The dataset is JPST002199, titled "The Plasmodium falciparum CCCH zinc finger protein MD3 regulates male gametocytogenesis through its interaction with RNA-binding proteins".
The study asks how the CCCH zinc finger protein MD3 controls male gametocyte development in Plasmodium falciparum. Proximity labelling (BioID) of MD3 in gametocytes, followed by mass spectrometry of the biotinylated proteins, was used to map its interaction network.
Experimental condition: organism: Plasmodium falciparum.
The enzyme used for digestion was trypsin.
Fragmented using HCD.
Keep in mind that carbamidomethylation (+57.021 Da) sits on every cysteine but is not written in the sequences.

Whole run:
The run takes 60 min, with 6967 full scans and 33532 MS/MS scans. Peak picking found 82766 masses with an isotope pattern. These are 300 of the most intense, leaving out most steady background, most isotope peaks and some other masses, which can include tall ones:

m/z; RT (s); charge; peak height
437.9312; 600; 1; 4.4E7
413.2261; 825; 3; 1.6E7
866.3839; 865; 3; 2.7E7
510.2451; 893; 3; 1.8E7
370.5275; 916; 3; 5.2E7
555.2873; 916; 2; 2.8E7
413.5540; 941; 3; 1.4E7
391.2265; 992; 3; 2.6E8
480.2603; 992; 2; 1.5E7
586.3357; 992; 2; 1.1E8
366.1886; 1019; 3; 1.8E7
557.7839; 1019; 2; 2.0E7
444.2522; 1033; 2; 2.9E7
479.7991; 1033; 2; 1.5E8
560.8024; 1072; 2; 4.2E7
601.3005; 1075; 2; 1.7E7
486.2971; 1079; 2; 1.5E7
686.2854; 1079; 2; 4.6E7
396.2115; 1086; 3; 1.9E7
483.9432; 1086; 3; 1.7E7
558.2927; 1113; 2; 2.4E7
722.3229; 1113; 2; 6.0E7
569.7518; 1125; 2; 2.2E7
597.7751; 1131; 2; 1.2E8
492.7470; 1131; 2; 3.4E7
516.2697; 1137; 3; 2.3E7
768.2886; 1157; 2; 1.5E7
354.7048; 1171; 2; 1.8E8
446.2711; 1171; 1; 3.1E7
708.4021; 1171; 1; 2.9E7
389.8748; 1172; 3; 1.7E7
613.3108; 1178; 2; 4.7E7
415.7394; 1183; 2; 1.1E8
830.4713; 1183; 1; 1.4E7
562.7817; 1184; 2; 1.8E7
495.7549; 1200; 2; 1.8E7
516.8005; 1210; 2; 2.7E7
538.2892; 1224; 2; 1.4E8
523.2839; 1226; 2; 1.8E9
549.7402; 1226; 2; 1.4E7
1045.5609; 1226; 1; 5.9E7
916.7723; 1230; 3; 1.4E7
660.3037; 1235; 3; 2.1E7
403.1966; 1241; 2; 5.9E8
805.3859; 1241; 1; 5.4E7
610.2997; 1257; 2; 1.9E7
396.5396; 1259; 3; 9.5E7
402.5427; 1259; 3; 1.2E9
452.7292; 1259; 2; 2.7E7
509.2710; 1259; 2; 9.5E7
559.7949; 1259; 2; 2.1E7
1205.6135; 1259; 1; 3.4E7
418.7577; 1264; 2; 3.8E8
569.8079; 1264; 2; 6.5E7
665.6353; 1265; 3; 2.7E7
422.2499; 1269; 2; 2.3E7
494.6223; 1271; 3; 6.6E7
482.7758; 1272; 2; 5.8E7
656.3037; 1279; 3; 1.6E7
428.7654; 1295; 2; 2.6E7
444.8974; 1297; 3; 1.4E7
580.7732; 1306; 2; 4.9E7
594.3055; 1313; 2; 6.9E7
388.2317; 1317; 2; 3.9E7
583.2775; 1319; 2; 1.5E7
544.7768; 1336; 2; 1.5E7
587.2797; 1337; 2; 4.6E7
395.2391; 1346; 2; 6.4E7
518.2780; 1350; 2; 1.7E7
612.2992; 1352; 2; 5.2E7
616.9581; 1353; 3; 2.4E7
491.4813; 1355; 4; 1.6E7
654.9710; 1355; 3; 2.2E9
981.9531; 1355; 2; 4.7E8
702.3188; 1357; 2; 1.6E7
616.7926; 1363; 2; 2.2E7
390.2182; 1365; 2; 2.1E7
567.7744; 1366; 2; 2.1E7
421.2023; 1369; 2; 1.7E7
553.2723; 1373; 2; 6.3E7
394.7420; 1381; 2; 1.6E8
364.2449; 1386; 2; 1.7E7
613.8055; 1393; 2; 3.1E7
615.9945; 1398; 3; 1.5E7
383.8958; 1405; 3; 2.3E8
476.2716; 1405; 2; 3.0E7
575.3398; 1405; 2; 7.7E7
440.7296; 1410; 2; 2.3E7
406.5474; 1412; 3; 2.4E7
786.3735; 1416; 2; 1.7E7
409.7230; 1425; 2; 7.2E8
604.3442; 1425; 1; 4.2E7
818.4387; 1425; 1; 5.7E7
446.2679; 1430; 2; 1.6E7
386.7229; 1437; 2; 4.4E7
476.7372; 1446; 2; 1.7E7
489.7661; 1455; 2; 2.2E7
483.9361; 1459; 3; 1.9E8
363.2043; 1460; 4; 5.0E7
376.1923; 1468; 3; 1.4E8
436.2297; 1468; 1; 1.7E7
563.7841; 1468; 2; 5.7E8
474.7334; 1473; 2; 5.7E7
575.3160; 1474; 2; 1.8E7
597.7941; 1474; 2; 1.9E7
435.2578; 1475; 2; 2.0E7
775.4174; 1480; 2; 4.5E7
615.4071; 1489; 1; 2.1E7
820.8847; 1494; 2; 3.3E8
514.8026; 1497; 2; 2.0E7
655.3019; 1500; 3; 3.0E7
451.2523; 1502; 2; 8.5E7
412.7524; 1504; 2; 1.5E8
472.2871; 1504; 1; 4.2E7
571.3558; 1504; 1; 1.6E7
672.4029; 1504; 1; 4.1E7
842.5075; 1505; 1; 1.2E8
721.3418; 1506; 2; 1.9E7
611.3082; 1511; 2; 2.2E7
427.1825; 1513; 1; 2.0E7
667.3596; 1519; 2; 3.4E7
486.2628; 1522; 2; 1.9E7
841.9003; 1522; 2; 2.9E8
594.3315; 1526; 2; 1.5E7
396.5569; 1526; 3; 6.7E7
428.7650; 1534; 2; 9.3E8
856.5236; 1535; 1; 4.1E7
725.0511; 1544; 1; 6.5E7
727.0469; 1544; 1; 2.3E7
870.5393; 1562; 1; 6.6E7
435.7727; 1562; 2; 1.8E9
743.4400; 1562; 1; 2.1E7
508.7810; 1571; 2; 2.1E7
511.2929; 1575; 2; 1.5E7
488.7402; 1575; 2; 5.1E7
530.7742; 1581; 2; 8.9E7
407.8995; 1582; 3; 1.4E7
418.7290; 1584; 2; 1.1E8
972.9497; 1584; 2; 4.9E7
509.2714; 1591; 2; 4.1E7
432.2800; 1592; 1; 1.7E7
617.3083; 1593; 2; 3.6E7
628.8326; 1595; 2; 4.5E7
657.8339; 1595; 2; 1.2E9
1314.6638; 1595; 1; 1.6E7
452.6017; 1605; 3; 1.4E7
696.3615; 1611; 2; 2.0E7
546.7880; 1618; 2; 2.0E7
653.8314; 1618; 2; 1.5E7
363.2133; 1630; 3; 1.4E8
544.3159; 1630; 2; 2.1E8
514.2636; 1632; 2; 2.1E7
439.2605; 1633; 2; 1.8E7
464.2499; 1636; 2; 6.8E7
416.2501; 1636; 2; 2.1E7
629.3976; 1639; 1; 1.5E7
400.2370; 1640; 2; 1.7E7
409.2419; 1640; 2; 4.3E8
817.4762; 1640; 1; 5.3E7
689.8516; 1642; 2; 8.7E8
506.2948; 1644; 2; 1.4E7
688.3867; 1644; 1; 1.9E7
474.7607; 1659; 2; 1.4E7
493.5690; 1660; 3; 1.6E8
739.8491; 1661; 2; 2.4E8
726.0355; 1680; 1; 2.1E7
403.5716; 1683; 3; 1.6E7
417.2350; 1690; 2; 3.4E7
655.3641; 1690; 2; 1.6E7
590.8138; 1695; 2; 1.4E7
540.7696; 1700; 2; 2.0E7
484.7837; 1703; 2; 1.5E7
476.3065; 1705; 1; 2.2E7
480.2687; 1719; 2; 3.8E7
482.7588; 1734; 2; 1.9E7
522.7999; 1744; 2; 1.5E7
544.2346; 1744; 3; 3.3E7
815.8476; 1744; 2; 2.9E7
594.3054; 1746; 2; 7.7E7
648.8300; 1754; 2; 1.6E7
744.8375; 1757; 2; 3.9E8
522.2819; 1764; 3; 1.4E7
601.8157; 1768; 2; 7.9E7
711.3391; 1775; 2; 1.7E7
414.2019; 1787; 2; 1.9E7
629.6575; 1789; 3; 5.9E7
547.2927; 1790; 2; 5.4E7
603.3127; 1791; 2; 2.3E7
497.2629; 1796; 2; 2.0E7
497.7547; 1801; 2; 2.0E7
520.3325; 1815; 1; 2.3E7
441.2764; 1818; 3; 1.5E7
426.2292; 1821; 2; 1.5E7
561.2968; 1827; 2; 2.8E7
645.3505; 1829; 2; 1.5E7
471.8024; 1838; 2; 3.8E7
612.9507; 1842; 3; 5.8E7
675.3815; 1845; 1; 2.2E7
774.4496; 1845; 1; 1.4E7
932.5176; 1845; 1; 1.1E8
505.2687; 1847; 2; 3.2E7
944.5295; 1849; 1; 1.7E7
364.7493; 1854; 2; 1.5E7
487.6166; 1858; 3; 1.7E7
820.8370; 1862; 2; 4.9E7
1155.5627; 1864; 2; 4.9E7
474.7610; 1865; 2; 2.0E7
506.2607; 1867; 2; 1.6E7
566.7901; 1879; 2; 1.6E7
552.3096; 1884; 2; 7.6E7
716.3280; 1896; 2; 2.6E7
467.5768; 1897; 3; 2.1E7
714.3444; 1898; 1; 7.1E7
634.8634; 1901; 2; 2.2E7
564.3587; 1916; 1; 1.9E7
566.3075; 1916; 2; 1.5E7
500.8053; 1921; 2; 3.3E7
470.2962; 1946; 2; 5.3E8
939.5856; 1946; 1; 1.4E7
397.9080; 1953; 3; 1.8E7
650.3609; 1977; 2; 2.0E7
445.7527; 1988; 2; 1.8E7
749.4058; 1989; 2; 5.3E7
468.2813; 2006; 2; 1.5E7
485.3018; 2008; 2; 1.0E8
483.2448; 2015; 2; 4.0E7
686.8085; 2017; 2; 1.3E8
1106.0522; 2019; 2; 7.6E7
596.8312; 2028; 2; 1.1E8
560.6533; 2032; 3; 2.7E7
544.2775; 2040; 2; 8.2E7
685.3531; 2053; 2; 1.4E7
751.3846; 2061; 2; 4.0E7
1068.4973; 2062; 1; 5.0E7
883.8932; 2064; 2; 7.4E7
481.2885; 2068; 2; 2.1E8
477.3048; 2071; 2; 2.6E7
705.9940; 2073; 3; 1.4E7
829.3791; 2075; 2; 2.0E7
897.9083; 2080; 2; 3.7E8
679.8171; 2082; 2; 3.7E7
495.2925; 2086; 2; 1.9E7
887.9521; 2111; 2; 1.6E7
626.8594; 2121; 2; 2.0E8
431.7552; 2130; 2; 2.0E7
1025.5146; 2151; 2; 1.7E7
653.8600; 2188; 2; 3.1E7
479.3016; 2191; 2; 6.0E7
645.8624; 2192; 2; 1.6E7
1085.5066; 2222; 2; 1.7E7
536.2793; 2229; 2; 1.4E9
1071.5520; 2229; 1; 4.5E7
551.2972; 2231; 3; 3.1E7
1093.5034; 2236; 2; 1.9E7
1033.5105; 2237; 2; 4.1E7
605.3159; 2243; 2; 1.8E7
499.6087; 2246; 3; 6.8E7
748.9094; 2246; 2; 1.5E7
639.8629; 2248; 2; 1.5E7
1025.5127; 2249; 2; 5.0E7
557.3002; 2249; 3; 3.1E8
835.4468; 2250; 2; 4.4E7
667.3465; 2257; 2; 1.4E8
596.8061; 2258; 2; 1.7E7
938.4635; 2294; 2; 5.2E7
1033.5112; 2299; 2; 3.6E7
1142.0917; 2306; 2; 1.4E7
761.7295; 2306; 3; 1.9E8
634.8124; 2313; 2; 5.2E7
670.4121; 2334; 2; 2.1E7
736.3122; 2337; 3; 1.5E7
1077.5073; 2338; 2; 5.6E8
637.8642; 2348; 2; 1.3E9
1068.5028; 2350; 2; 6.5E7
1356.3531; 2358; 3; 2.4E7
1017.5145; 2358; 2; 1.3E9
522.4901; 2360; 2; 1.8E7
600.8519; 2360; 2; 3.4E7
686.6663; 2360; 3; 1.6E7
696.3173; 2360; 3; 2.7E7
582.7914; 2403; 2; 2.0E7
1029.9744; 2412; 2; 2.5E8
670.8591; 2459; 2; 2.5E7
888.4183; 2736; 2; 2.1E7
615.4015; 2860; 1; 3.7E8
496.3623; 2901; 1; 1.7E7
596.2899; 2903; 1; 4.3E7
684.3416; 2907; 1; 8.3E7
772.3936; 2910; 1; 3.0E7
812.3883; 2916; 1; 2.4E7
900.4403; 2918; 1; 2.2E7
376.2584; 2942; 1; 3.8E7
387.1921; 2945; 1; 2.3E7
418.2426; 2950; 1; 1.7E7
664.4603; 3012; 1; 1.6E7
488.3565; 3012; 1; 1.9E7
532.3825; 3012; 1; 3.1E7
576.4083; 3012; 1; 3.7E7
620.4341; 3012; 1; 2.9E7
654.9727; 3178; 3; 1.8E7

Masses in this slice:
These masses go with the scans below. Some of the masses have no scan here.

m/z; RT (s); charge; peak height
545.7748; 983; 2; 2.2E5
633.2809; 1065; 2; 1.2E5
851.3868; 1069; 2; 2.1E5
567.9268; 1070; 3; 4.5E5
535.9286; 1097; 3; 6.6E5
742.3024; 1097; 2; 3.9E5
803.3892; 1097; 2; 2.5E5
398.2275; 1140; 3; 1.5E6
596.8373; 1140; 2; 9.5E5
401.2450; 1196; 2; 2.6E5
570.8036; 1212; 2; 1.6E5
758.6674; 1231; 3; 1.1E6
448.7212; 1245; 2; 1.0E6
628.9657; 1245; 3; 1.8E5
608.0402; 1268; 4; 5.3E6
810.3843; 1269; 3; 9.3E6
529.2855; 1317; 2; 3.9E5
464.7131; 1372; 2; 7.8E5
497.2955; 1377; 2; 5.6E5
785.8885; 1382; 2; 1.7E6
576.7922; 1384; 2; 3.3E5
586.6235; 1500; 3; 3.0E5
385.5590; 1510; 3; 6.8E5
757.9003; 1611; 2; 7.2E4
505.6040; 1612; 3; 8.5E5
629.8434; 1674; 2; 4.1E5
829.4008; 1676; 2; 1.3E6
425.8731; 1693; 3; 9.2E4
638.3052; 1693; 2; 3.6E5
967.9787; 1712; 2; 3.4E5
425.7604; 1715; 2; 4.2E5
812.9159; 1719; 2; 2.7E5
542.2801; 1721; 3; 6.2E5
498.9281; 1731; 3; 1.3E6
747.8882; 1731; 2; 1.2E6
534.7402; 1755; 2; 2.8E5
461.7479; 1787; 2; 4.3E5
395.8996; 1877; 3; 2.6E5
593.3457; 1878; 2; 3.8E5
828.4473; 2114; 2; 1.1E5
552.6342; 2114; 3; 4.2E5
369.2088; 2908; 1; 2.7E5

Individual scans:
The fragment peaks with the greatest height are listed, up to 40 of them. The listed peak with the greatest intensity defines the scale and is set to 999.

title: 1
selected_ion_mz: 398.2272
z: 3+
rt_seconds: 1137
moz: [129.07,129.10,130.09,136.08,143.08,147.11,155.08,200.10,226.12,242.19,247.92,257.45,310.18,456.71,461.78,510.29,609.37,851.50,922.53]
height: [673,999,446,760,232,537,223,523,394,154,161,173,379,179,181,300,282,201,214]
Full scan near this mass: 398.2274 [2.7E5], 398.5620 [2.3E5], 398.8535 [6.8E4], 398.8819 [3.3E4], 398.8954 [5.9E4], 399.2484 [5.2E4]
Matched peaks:
ion	m/z
y1	147.11
y2	310.18
y4	510.29
y5	609.37
y7	851.50
y8	922.53
y8(2+)	461.78
b2	129.07
b3	200.10
y1-H2O	129.10
y1-NH3	130.09
internal AA	143.08
imm(Y)	136.08
Shortlist:
1. AGAAANKVSLYK - near certain, 99%

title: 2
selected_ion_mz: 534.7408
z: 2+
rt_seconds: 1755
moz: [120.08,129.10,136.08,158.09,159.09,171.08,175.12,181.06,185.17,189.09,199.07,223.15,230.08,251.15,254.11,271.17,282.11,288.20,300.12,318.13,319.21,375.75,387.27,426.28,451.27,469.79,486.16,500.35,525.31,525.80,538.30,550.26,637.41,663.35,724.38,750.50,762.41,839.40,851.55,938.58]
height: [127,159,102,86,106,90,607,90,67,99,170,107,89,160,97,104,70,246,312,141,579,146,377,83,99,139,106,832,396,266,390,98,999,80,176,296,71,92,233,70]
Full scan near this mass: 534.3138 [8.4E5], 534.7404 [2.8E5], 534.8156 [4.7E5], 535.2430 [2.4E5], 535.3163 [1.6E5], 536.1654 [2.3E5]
Matched peaks:
ion	m/z
y1	175.12
y2	288.20
y3	451.27
y4	538.30
y5	724.38
y6	839.40
b2	230.08
y1-NH3	158.09
y2-NH3	271.17
imm(Y)	136.08
imm(W)	159.09
Shortlist:
1. DNDWSYLR - near certain, 99%

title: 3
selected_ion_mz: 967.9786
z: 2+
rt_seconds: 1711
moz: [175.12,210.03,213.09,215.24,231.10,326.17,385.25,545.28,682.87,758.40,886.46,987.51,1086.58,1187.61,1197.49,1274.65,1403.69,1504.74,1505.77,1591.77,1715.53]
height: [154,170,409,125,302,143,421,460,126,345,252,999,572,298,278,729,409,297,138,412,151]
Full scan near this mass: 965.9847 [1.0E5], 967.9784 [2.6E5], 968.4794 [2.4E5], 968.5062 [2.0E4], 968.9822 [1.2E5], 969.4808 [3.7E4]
Matched peaks:
ion	m/z
y1	175.12
y3	385.25
y4	545.28
y6	758.40
y7	886.46
y8	987.51
y9	1086.58
y10	1187.61
y11	1274.65
y12	1403.69
y13	1504.74
y14	1591.77
b2	231.10
b2-H2O	213.09
b3-H2O	326.17
Shortlist:
1. ETISTESTVTQNVCPLR - near certain, 99%

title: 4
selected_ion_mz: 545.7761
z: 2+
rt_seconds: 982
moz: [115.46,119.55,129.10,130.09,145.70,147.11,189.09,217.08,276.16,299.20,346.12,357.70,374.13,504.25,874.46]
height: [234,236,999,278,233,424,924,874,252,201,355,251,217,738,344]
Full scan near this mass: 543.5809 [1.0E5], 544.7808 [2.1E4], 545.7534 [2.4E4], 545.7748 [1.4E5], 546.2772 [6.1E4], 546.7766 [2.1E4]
Matched peaks:
ion	m/z
y1	147.11
y2	276.16
y4	504.25
y7	874.46
b2	217.08
b3	346.12
y1-H2O	129.10
y1-NH3	130.09
a2	189.09
Shortlist:
1. SEEIKPMEK - near certain, 99%

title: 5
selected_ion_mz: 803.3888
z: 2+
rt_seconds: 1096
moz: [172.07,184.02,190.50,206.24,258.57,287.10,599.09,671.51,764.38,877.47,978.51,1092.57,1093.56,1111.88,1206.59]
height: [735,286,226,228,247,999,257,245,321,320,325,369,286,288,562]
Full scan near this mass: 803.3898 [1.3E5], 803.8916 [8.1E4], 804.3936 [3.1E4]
Matched peaks:
ion	m/z
y7	764.38
y8	877.47
y9	978.51
y11	1206.59
b2	172.07
b3	287.10
Shortlist:
1. NGDLNNTLTESDGKK - near certain, 99%

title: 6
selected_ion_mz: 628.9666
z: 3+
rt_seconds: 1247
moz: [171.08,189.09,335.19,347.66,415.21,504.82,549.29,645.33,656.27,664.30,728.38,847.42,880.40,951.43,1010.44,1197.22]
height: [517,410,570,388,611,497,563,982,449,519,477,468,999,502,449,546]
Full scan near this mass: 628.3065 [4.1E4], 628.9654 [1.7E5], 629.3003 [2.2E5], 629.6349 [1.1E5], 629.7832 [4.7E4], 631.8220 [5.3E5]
Matched peaks:
ion	m/z
y3	335.19
y5	549.29
y6	664.30
y8	880.40
y9	951.43
b6	645.33
b8	847.42
b7-H2O	728.38
b8-H2O(2+)	415.21
internal TS-H2O	171.08
internal TS	189.09
Shortlist:
1. KGLSQMTTSADTDVDTSK - very likely, 90%

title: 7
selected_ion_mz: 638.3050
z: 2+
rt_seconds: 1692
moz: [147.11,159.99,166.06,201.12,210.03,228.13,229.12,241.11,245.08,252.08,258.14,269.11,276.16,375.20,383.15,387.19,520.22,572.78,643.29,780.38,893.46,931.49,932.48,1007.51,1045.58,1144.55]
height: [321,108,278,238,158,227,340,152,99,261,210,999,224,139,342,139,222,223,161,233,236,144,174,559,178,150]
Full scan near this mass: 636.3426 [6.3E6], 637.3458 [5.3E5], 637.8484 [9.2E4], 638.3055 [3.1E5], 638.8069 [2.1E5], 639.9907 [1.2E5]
Matched peaks:
ion	m/z
y1	147.11
y2	276.16
y4	520.22
y6	780.38
y7	893.46
y8	1007.51
y9	1144.55
y9(2+)	572.78
b2	269.11
b3	383.15
b5	643.29
y2-H2O	258.14
y3-H2O	387.19
a2	241.11
internal LD-CO	201.12
internal NL	228.13
internal LD	229.12
internal DE	245.08
internal NLF	375.20
Shortlist:
1. MHNLFLDEEK - near certain, 99%

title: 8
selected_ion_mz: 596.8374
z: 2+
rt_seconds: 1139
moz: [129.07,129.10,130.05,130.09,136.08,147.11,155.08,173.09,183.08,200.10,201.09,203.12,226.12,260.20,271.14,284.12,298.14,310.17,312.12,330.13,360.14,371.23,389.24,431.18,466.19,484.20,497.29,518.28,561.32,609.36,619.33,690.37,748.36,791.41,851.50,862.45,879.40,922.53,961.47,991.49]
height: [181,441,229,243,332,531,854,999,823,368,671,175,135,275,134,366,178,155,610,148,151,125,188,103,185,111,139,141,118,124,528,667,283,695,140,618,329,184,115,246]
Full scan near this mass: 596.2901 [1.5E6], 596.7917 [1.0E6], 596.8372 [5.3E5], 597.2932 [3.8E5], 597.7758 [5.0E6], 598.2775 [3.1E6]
Same neutral mass as scan 1, at another charge and at about the same time. The peaks in common include that scan's b2, b3, y1, y2, y5, y7 and y8.
Matched peaks:
ion	m/z
y1	147.11
y2	310.17
y5	609.36
y7	851.50
y8	922.53
y9(2+)	497.29
y11(2+)	561.32
b2	129.07
b3	200.10
b4	271.14
y1-H2O	129.10
y1-NH3	130.09
imm(Y)	136.08
Shortlist:
1. AGAAANKVSLYK - near certain, 99%
Probably co-isolated: EAEATATEELK/2 at m/z 596.29, with b2 201.09, y2 260.20, b3 330.13, y3 389.24, y4 518.28, y5 619.33, y6 690.37, y7 791.41, y8 862.45, y9 991.49

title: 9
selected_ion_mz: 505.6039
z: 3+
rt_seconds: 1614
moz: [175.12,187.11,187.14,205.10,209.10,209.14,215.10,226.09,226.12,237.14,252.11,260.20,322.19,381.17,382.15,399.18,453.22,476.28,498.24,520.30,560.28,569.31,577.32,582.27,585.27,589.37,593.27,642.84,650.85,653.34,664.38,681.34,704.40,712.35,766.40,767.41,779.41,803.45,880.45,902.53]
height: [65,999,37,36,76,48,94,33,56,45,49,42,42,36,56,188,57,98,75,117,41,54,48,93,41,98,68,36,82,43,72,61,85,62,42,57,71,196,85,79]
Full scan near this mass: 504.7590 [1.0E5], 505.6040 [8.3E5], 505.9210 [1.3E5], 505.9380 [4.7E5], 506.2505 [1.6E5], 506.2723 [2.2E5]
Matched peaks:
ion	m/z
y4	476.28
y5	589.37
y6	704.40
y7	803.45
y8	902.53
y9(2+)	520.30
y10(2+)	577.32
y11(2+)	650.85
b2	215.10
b6	712.35
a2	187.11
internal NH	252.11
internal FNH	399.18
internal VFNH	498.24
Shortlist:
1. DVFNHVVDISNKK - near certain, 99%

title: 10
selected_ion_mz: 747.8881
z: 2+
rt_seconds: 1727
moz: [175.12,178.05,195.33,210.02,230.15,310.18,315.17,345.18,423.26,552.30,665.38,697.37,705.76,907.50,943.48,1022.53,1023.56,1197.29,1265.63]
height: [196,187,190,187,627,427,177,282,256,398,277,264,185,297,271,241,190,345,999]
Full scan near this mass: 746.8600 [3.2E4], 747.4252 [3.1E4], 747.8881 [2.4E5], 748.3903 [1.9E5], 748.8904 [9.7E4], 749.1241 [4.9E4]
Matched peaks:
ion	m/z
y2	310.18
y3	423.26
y4	552.30
y5	665.38
y7	907.50
y8	1022.53
y10	1265.63
y11(2+)	697.37
b2	230.15
b3	345.18
b8	943.48
Shortlist:
1. TKDQDLEIELYK - near certain, 99%

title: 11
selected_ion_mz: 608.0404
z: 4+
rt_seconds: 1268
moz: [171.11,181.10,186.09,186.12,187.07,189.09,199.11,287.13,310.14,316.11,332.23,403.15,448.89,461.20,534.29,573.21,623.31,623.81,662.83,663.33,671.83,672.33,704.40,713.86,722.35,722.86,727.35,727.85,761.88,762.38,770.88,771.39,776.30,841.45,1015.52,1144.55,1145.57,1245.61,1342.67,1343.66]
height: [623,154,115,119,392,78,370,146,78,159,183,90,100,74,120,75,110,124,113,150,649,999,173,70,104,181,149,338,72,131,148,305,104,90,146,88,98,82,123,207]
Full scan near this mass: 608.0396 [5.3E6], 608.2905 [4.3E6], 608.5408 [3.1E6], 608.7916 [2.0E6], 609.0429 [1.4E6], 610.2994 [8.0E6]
Matched peaks:
ion	m/z
y3	332.23
y5	534.29
y7	704.40
y8	841.45
y10	1015.52
y11	1144.55
y12	1245.61
y12(2+)	623.31
y13	1342.67
y13(2+)	671.83
y14(2+)	722.35
y15(2+)	770.88
b2	187.07
b3	316.11
b4	403.15
b8	776.30
y13-H2O(2+)	662.83
y15-H2O(2+)	761.88
y15-NH3(2+)	762.38
b6-H2O	573.21
internal GI	171.11
internal PT-H2O	181.10
internal GQ	186.09
internal GK	186.12
internal ST	189.09
internal PT	199.11
internal TGQ	287.13
y12(2+)+i	623.81
y13-H2O(2+)+i	663.33
y13(2+)+i	672.33
y14(2+)+i	722.86
y11+i	1145.57
Shortlist:
1. DAESSTGQIPTPTESSHGISDGKK - near certain, 99%

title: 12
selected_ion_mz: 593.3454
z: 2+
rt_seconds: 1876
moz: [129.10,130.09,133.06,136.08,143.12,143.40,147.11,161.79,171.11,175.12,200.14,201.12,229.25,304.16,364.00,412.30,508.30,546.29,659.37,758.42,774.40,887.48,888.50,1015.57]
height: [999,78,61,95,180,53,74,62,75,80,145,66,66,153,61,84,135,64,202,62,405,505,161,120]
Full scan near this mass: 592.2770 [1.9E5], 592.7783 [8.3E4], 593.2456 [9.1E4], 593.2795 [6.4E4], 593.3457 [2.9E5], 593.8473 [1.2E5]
Matched peaks:
ion	m/z
y1	175.12
y2	304.16
y4	546.29
y5	659.37
y6	774.40
y7	887.48
y8	1015.57
y8(2+)	508.30
b2	171.11
b4	412.30
a2	143.12
Shortlist:
1. GIKLDIIEER - near certain, 99%

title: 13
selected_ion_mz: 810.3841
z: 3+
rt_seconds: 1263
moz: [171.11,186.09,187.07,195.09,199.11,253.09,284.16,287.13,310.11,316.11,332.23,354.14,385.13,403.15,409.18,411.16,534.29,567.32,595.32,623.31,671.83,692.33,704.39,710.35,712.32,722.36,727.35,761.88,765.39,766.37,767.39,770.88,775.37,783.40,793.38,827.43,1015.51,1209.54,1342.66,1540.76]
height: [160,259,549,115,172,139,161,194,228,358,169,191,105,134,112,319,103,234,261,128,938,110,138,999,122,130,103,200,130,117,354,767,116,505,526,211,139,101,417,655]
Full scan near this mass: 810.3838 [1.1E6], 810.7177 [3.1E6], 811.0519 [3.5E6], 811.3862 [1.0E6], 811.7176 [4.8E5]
The same neutral mass as scan 11, in a different charge state and at about the same time. Recurring here: that scan's y5, y7, y10, y12(2+), y13, y13(2+), y14(2+) and y15(2+).
Matched peaks:
ion	m/z
y3	332.23
y5	534.29
y7	704.39
y10	1015.51
y12(2+)	623.31
y13	1342.66
y13(2+)	671.83
y14(2+)	722.36
y15	1540.76
y15(2+)	770.88
y16(2+)	827.43
b2	187.07
b3	316.11
b4	403.15
y15-H2O(2+)	761.88
b4-H2O	385.13
internal GI	171.11
internal GQ	186.09
internal HG	195.09
internal PT	199.11
internal TGQ	287.13
Shortlist:
1. DAESSTGQIPTPTESSHGISDGKK - near certain, 99%

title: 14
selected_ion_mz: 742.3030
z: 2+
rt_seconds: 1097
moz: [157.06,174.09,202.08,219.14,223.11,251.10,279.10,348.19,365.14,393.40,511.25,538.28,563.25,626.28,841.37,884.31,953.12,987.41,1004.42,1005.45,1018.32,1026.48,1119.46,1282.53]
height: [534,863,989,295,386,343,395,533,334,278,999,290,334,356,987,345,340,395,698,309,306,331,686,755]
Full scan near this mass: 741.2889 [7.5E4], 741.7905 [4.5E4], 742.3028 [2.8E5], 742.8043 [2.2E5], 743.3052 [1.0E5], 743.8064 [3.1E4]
Matched peaks:
ion	m/z
y3	348.19
y4	511.25
y5	626.28
y7	841.37
y8	1004.42
y9	1119.46
y10	1282.53
b2	202.08
b3	365.14
y8-NH3	987.41
a2	174.09
internal SY-CO	223.11
internal SY	251.10
Shortlist:
1. NSYDYNTDYNSK - near certain, 99%

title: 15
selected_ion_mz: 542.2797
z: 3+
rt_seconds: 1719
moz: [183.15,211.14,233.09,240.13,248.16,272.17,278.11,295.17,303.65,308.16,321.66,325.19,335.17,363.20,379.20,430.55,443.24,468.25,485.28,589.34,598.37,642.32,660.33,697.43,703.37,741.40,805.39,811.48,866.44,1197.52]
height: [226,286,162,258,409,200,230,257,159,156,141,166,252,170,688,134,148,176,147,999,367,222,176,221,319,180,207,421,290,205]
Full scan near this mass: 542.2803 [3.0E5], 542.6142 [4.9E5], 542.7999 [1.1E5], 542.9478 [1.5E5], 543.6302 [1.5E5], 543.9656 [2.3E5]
Matched peaks:
ion	m/z
y2	248.16
y3	379.20
y5	589.34
y5(2+)	295.17
y6	703.37
y7	866.44
b6	660.33
b2-H2O	240.13
b4-H2O	468.25
b6-H2O	642.32
b6-H2O(2+)	321.66
internal PI-CO	183.15
internal PI	211.14
internal MT	233.09
internal YN	278.11
internal NPI	325.19
internal PIMT	443.24
Shortlist:
1. EKDISSVYNPIMTK - very likely, 90%

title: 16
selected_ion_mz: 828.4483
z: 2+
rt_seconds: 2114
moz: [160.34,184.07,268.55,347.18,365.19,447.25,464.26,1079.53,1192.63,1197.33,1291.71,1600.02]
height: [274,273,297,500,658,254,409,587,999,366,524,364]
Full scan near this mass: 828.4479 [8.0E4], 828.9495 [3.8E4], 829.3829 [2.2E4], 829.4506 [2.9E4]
Matched peaks:
ion	m/z
y9	1079.53
y10	1192.63
y11	1291.71
b3	365.19
b4	464.26
b3-H2O	347.18
Shortlist:
1. NIHVIANQLDSYLR - toss-up, 50%
2. NLHVIANQLDSYLR - long shot, 10%
Leucine and isoleucine cannot be told apart here.

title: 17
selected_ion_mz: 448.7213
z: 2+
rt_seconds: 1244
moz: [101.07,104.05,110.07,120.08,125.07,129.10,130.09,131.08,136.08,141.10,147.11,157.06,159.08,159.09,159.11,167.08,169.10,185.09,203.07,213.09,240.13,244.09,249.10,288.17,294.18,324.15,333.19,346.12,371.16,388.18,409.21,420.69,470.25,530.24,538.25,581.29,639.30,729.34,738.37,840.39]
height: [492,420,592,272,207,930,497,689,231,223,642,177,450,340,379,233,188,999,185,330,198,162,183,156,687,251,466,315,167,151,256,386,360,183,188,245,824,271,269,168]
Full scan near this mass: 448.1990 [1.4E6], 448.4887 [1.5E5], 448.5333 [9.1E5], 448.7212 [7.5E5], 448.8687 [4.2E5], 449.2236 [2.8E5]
Matched peaks:
ion	m/z
y1	147.11
y2	294.18
y3	409.21
y4	538.25
y5	639.30
y6	738.37
b2	159.08
y1-H2O	129.10
y1-NH3	130.09
b3-H2O	240.13
a2	131.08
internal TED	346.12
imm(F)	120.08
Shortlist:
1. ASVTEDFK - near certain, 99%

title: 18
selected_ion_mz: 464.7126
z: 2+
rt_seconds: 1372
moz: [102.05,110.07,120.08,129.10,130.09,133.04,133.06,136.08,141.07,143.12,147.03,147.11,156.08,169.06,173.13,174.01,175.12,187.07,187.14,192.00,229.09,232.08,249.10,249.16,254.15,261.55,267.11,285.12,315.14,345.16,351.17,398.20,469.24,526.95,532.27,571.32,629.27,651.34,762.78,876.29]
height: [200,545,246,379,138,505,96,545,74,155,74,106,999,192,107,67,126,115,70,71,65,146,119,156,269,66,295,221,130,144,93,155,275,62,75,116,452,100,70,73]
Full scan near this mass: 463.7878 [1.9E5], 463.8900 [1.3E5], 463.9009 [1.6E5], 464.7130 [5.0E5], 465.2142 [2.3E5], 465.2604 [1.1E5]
Matched peaks:
ion	m/z
y1	156.08
y2	285.12
y3	398.20
y4	469.24
y5	629.27
y5(2+)	315.14
b2	187.07
y2-H2O	267.11
b2-H2O	169.06
a1	102.05
internal CA	232.08
internal ICA	345.16
imm(H)	110.07
imm(C(cam))	133.04
Shortlist:
1. EGICALEH - near certain, 99%

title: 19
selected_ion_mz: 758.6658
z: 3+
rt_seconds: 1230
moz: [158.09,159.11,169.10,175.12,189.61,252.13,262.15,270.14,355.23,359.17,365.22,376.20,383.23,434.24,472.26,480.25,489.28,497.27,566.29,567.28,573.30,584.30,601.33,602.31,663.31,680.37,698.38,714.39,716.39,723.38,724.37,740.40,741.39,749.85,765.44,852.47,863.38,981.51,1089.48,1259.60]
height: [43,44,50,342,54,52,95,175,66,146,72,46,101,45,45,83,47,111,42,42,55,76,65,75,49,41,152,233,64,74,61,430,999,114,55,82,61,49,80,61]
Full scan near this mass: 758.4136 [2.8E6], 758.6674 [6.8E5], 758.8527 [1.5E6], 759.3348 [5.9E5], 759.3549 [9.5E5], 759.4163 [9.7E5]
Matched peaks:
ion	m/z
y1	175.12
y6	663.31
y8	863.38
y10	1089.48
y1-NH3	158.09
b2-H2O	169.10
a2	159.11
Shortlist:
1. SVSEHTWTEQPEAESSQADR - toss-up, 60%

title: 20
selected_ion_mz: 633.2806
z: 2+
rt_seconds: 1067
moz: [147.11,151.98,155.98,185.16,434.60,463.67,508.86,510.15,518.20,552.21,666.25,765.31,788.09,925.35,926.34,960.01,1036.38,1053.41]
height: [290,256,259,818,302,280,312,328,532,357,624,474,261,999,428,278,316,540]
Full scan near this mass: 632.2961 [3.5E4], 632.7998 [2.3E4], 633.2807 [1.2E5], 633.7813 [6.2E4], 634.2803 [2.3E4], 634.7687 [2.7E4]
Matched peaks:
ion	m/z
y4	552.21
y5	666.25
y6	765.31
y7	925.35
y8	1053.41
y8-NH3	1036.38
a2	185.16
Shortlist:
1. VLQCVNCGCR - near certain, 99%

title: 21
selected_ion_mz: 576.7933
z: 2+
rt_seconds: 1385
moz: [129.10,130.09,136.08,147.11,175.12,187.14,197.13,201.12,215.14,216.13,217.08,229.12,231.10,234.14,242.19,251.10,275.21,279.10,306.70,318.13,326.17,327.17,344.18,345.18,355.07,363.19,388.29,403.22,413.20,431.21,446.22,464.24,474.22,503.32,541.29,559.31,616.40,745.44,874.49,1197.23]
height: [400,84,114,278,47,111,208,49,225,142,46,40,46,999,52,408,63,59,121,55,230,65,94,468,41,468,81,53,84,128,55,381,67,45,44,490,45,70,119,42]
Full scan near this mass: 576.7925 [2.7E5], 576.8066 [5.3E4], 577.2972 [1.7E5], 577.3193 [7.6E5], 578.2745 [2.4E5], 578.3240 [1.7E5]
Matched peaks:
ion	m/z
y1	147.11
y2	275.21
y3	388.29
y4	503.32
y5	616.40
y6	745.44
y7	874.49
b2	279.10
y1-H2O	129.10
y1-NH3	130.09
a2	251.10
imm(Y)	136.08
Shortlist:
1. DYEELDLKK - near certain, 99%

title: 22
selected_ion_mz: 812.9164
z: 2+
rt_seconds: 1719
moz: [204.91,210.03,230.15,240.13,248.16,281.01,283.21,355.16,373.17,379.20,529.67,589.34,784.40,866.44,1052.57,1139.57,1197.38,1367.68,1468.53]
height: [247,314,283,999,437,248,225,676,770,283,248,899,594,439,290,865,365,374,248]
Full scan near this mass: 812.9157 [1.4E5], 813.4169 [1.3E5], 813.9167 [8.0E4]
The same neutral mass as scan 15, at another charge and at about the same time. Shared peaks include scan 15's y2, y3, y5 and y7.
Matched peaks:
ion	m/z
y2	248.16
y3	379.20
y5	589.34
y7	866.44
y10	1139.57
y12	1367.68
b3	373.17
b2-H2O	240.13
b3-H2O	355.16
a2	230.15
Shortlist:
1. EKDISSVYNPIMTK - near certain, 99%

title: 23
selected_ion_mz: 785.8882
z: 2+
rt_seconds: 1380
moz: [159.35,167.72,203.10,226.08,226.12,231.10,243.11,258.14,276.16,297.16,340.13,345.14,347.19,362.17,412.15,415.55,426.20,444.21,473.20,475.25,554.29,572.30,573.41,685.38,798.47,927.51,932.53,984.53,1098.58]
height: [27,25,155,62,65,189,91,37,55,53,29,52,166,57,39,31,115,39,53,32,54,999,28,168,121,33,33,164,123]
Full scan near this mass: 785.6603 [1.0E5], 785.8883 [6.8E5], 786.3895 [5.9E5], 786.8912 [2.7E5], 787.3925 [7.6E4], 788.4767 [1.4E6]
Matched peaks:
ion	m/z
y2	276.16
y3	347.19
y4	475.25
y5	572.30
y6	685.38
y7	798.47
y8	927.51
y9	984.53
y10	1098.58
b2	231.10
b3	345.14
b4	473.20
y2-H2O	258.14
y5-H2O	554.29
a2	203.10
internal PQ	226.12
internal NQ	243.11
internal PQA	297.16
internal PQAE	426.20
Shortlist:
1. TENQNGELLPQAEK - near certain, 99%

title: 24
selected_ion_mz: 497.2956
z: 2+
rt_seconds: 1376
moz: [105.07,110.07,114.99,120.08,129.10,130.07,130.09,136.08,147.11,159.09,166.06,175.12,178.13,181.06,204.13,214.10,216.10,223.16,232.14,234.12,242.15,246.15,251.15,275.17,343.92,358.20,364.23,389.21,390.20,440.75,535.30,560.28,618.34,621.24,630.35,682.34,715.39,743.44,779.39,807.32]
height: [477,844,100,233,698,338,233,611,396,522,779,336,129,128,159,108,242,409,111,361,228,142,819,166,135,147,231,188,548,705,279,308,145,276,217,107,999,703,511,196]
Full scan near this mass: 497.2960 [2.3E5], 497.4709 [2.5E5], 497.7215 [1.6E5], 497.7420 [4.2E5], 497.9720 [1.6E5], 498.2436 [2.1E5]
Matched peaks:
ion	m/z
y1	147.11
y2	204.13
y3	275.17
y4	389.21
y6	630.35
y7	743.44
y8(2+)	440.75
b2	251.15
b3	364.23
y1-H2O	129.10
y1-NH3	130.09
a2	223.16
imm(H)	110.07
Shortlist:
1. IHLQINAGK - near certain, 99%

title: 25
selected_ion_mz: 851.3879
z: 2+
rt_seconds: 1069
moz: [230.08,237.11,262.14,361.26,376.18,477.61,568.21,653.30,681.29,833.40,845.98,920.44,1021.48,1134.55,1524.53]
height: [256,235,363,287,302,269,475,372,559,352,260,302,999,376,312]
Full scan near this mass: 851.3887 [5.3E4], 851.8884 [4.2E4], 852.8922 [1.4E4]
Matched peaks:
ion	m/z
y2	262.14
y3	376.18
y7	833.40
y8	920.44
y9	1021.48
y10	1134.55
b2	230.08
b5	568.21
b6	681.29
Shortlist:
1. NDNSHITSTLNENDK - near certain, 99%

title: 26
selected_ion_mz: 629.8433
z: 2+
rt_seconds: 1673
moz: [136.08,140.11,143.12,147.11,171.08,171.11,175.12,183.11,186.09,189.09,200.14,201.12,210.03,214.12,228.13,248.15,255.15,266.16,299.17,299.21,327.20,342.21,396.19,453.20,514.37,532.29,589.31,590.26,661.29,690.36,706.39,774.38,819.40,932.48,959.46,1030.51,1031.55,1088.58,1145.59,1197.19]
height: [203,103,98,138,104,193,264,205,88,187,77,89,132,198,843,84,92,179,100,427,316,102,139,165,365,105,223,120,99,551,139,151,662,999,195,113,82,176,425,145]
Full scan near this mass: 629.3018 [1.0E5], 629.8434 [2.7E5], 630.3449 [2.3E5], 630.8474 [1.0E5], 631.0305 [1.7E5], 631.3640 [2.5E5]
Matched peaks:
ion	m/z
y1	175.12
y4	532.29
y5	589.31
y6	690.36
y7	819.40
y8	932.48
y9	1031.55
y10	1088.58
y11	1145.59
b2	171.11
b3	228.13
b4	327.20
y2-NH3	255.15
a2	143.12
a3	200.14
a4	299.21
internal GGV	214.12
imm(Y)	136.08
Shortlist:
1. IGGVIETGPYPR - near certain, 99%

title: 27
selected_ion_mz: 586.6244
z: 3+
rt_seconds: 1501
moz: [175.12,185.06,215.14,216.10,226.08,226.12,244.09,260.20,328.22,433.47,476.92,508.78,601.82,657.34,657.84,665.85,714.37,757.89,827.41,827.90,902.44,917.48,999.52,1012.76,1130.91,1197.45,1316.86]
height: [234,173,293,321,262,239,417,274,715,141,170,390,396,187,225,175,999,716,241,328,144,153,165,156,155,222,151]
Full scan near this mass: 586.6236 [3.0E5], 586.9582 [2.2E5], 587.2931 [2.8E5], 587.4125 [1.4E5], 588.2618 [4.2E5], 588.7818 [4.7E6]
Matched peaks:
ion	m/z
y1	175.12
y7	917.48
y8(2+)	508.78
y9(2+)	601.82
y10(2+)	665.85
y11(2+)	714.37
y12(2+)	757.89
b2	244.09
y8-NH3	999.52
y10-NH3(2+)	657.34
b2-H2O	226.08
a2	216.10
internal PQ	226.12
y10-NH3(2+)+i	657.84
Shortlist:
1. NESPQWVEETNIRR - near certain, 99%

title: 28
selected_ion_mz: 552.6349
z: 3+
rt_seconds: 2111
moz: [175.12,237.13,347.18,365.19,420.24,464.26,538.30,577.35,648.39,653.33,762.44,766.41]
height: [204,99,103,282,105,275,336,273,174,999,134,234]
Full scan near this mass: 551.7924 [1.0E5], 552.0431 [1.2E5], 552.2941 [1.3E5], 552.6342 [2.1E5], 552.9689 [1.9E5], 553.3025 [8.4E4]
Matched peaks:
ion	m/z
y1	175.12
y4	538.30
y5	653.33
y6	766.41
b3	365.19
b4	464.26
b5	577.35
b6	648.39
b3-H2O	347.18
internal HV	237.13
Shortlist:
1. NIHVIANQLDSYLR - very likely, 85%
2. NLHVIANQLDSYLR - long shot, 15%
Leucine and isoleucine cannot be told apart here.

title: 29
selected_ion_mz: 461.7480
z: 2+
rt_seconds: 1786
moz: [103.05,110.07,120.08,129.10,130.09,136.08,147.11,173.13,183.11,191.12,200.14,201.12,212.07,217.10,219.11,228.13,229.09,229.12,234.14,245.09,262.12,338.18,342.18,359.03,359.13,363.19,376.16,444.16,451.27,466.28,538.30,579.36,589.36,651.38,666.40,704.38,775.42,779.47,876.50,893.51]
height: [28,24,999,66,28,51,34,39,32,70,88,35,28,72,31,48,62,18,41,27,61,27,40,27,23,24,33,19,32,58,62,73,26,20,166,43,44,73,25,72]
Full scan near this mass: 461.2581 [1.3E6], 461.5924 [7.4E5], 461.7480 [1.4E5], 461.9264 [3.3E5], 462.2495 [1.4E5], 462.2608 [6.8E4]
Matched peaks:
ion	m/z
y1	147.11
y2	234.14
y3	363.19
y5	589.36
y6	704.38
y7	775.42
b2	219.11
y1-H2O	129.10
y1-NH3	130.09
a2	191.12
internal DL-CO	201.12
internal DL	229.12
imm(F)	120.08
Shortlist:
1. FADLLESK - near certain, 99%

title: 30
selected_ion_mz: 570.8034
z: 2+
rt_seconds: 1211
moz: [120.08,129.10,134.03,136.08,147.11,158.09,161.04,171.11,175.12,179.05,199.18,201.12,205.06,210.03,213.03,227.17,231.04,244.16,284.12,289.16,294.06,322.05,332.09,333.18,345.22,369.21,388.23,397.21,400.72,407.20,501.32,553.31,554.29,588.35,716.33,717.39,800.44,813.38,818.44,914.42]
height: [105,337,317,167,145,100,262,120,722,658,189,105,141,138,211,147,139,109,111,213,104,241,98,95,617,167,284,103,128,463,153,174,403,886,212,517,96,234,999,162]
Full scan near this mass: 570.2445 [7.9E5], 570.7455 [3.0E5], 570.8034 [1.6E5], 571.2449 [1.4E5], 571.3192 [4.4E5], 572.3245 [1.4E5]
Matched peaks:
ion	m/z
y1	175.12
y3	333.18
y7	716.33
y8	813.38
y8(2+)	407.20
y9	914.42
b2	227.17
y1-NH3	158.09
a2	199.18
Shortlist:
1. IITPPNGDGTR - near certain, 99%

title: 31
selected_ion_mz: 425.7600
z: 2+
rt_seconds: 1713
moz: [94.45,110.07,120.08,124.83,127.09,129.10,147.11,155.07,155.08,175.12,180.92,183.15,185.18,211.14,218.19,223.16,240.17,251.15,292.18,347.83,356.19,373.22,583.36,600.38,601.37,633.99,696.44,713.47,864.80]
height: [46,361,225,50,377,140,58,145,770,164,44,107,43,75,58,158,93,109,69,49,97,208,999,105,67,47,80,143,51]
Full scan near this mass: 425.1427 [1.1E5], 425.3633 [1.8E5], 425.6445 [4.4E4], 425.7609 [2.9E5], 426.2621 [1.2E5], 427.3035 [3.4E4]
Matched peaks:
ion	m/z
y1	175.12
y5	583.36
y5(2+)	292.18
y6	696.44
b2	155.08
a2	127.09
a3	240.17
internal PL-CO	183.15
internal PL	211.14
Shortlist:
1. GPLPTLPR - very likely, 85%

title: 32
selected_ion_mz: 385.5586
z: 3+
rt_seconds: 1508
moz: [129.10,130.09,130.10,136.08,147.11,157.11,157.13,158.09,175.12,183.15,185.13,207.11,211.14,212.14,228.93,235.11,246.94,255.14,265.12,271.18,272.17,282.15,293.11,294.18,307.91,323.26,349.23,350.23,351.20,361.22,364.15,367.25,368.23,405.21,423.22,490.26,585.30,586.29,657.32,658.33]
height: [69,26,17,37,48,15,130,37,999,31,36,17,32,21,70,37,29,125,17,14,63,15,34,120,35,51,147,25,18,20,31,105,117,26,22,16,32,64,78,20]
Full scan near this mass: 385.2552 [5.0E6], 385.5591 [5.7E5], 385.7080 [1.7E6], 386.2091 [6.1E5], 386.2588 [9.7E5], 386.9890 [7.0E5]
Matched peaks:
ion	m/z
y1	175.12
y3	361.22
y4	490.26
y1-H2O	157.11
y1-NH3	158.09
internal RLP	367.25
Shortlist:
1. NIRLPAEVSR - very likely, 85%

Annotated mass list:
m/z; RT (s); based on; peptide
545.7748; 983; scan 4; SEEIKPMEK
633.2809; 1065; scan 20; VLQCVNCGCR
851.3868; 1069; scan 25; NDNSHITSTLNENDK
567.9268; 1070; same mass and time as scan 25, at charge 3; NDNSHITSTLNENDK
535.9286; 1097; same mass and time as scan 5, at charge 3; NGDLNNTLTESDGKK
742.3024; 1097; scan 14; NSYDYNTDYNSK
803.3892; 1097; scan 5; NGDLNNTLTESDGKK
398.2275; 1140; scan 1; AGAAANKVSLYK
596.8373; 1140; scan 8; AGAAANKVSLYK
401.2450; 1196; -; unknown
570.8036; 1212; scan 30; IITPPNGDGTR
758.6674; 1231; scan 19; SVSEHTWTEQPEAESSQADR (uncertain)
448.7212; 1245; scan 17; ASVTEDFK
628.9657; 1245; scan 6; KGLSQMTTSADTDVDTSK
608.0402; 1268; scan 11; DAESSTGQIPTPTESSHGISDGKK
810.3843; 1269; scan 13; DAESSTGQIPTPTESSHGISDGKK
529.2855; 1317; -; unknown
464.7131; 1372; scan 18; EGICALEH
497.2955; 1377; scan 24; IHLQINAGK
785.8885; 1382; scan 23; TENQNGELLPQAEK
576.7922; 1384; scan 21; DYEELDLKK
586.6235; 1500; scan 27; NESPQWVEETNIRR
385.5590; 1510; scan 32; NIRLPAEVSR
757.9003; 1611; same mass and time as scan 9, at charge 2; DVFNHVVDISNKK
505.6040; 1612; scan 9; DVFNHVVDISNKK
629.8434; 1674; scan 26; IGGVIETGPYPR
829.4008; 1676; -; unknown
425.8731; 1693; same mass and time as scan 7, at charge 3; MHNLFLDEEK
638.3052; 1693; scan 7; MHNLFLDEEK
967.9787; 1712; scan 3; ETISTESTVTQNVCPLR
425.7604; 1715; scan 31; GPLPTLPR
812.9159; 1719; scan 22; EKDISSVYNPIMTK
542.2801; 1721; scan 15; EKDISSVYNPIMTK
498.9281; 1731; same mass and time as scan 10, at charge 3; TKDQDLEIELYK
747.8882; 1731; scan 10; TKDQDLEIELYK
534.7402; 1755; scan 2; DNDWSYLR
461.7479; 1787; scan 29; FADLLESK
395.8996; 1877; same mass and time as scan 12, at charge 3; GIKLDIIEER
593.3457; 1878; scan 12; GIKLDIIEER
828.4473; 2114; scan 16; NIHVIANQLDSYLR (uncertain)
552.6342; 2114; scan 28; NIHVIANQLDSYLR
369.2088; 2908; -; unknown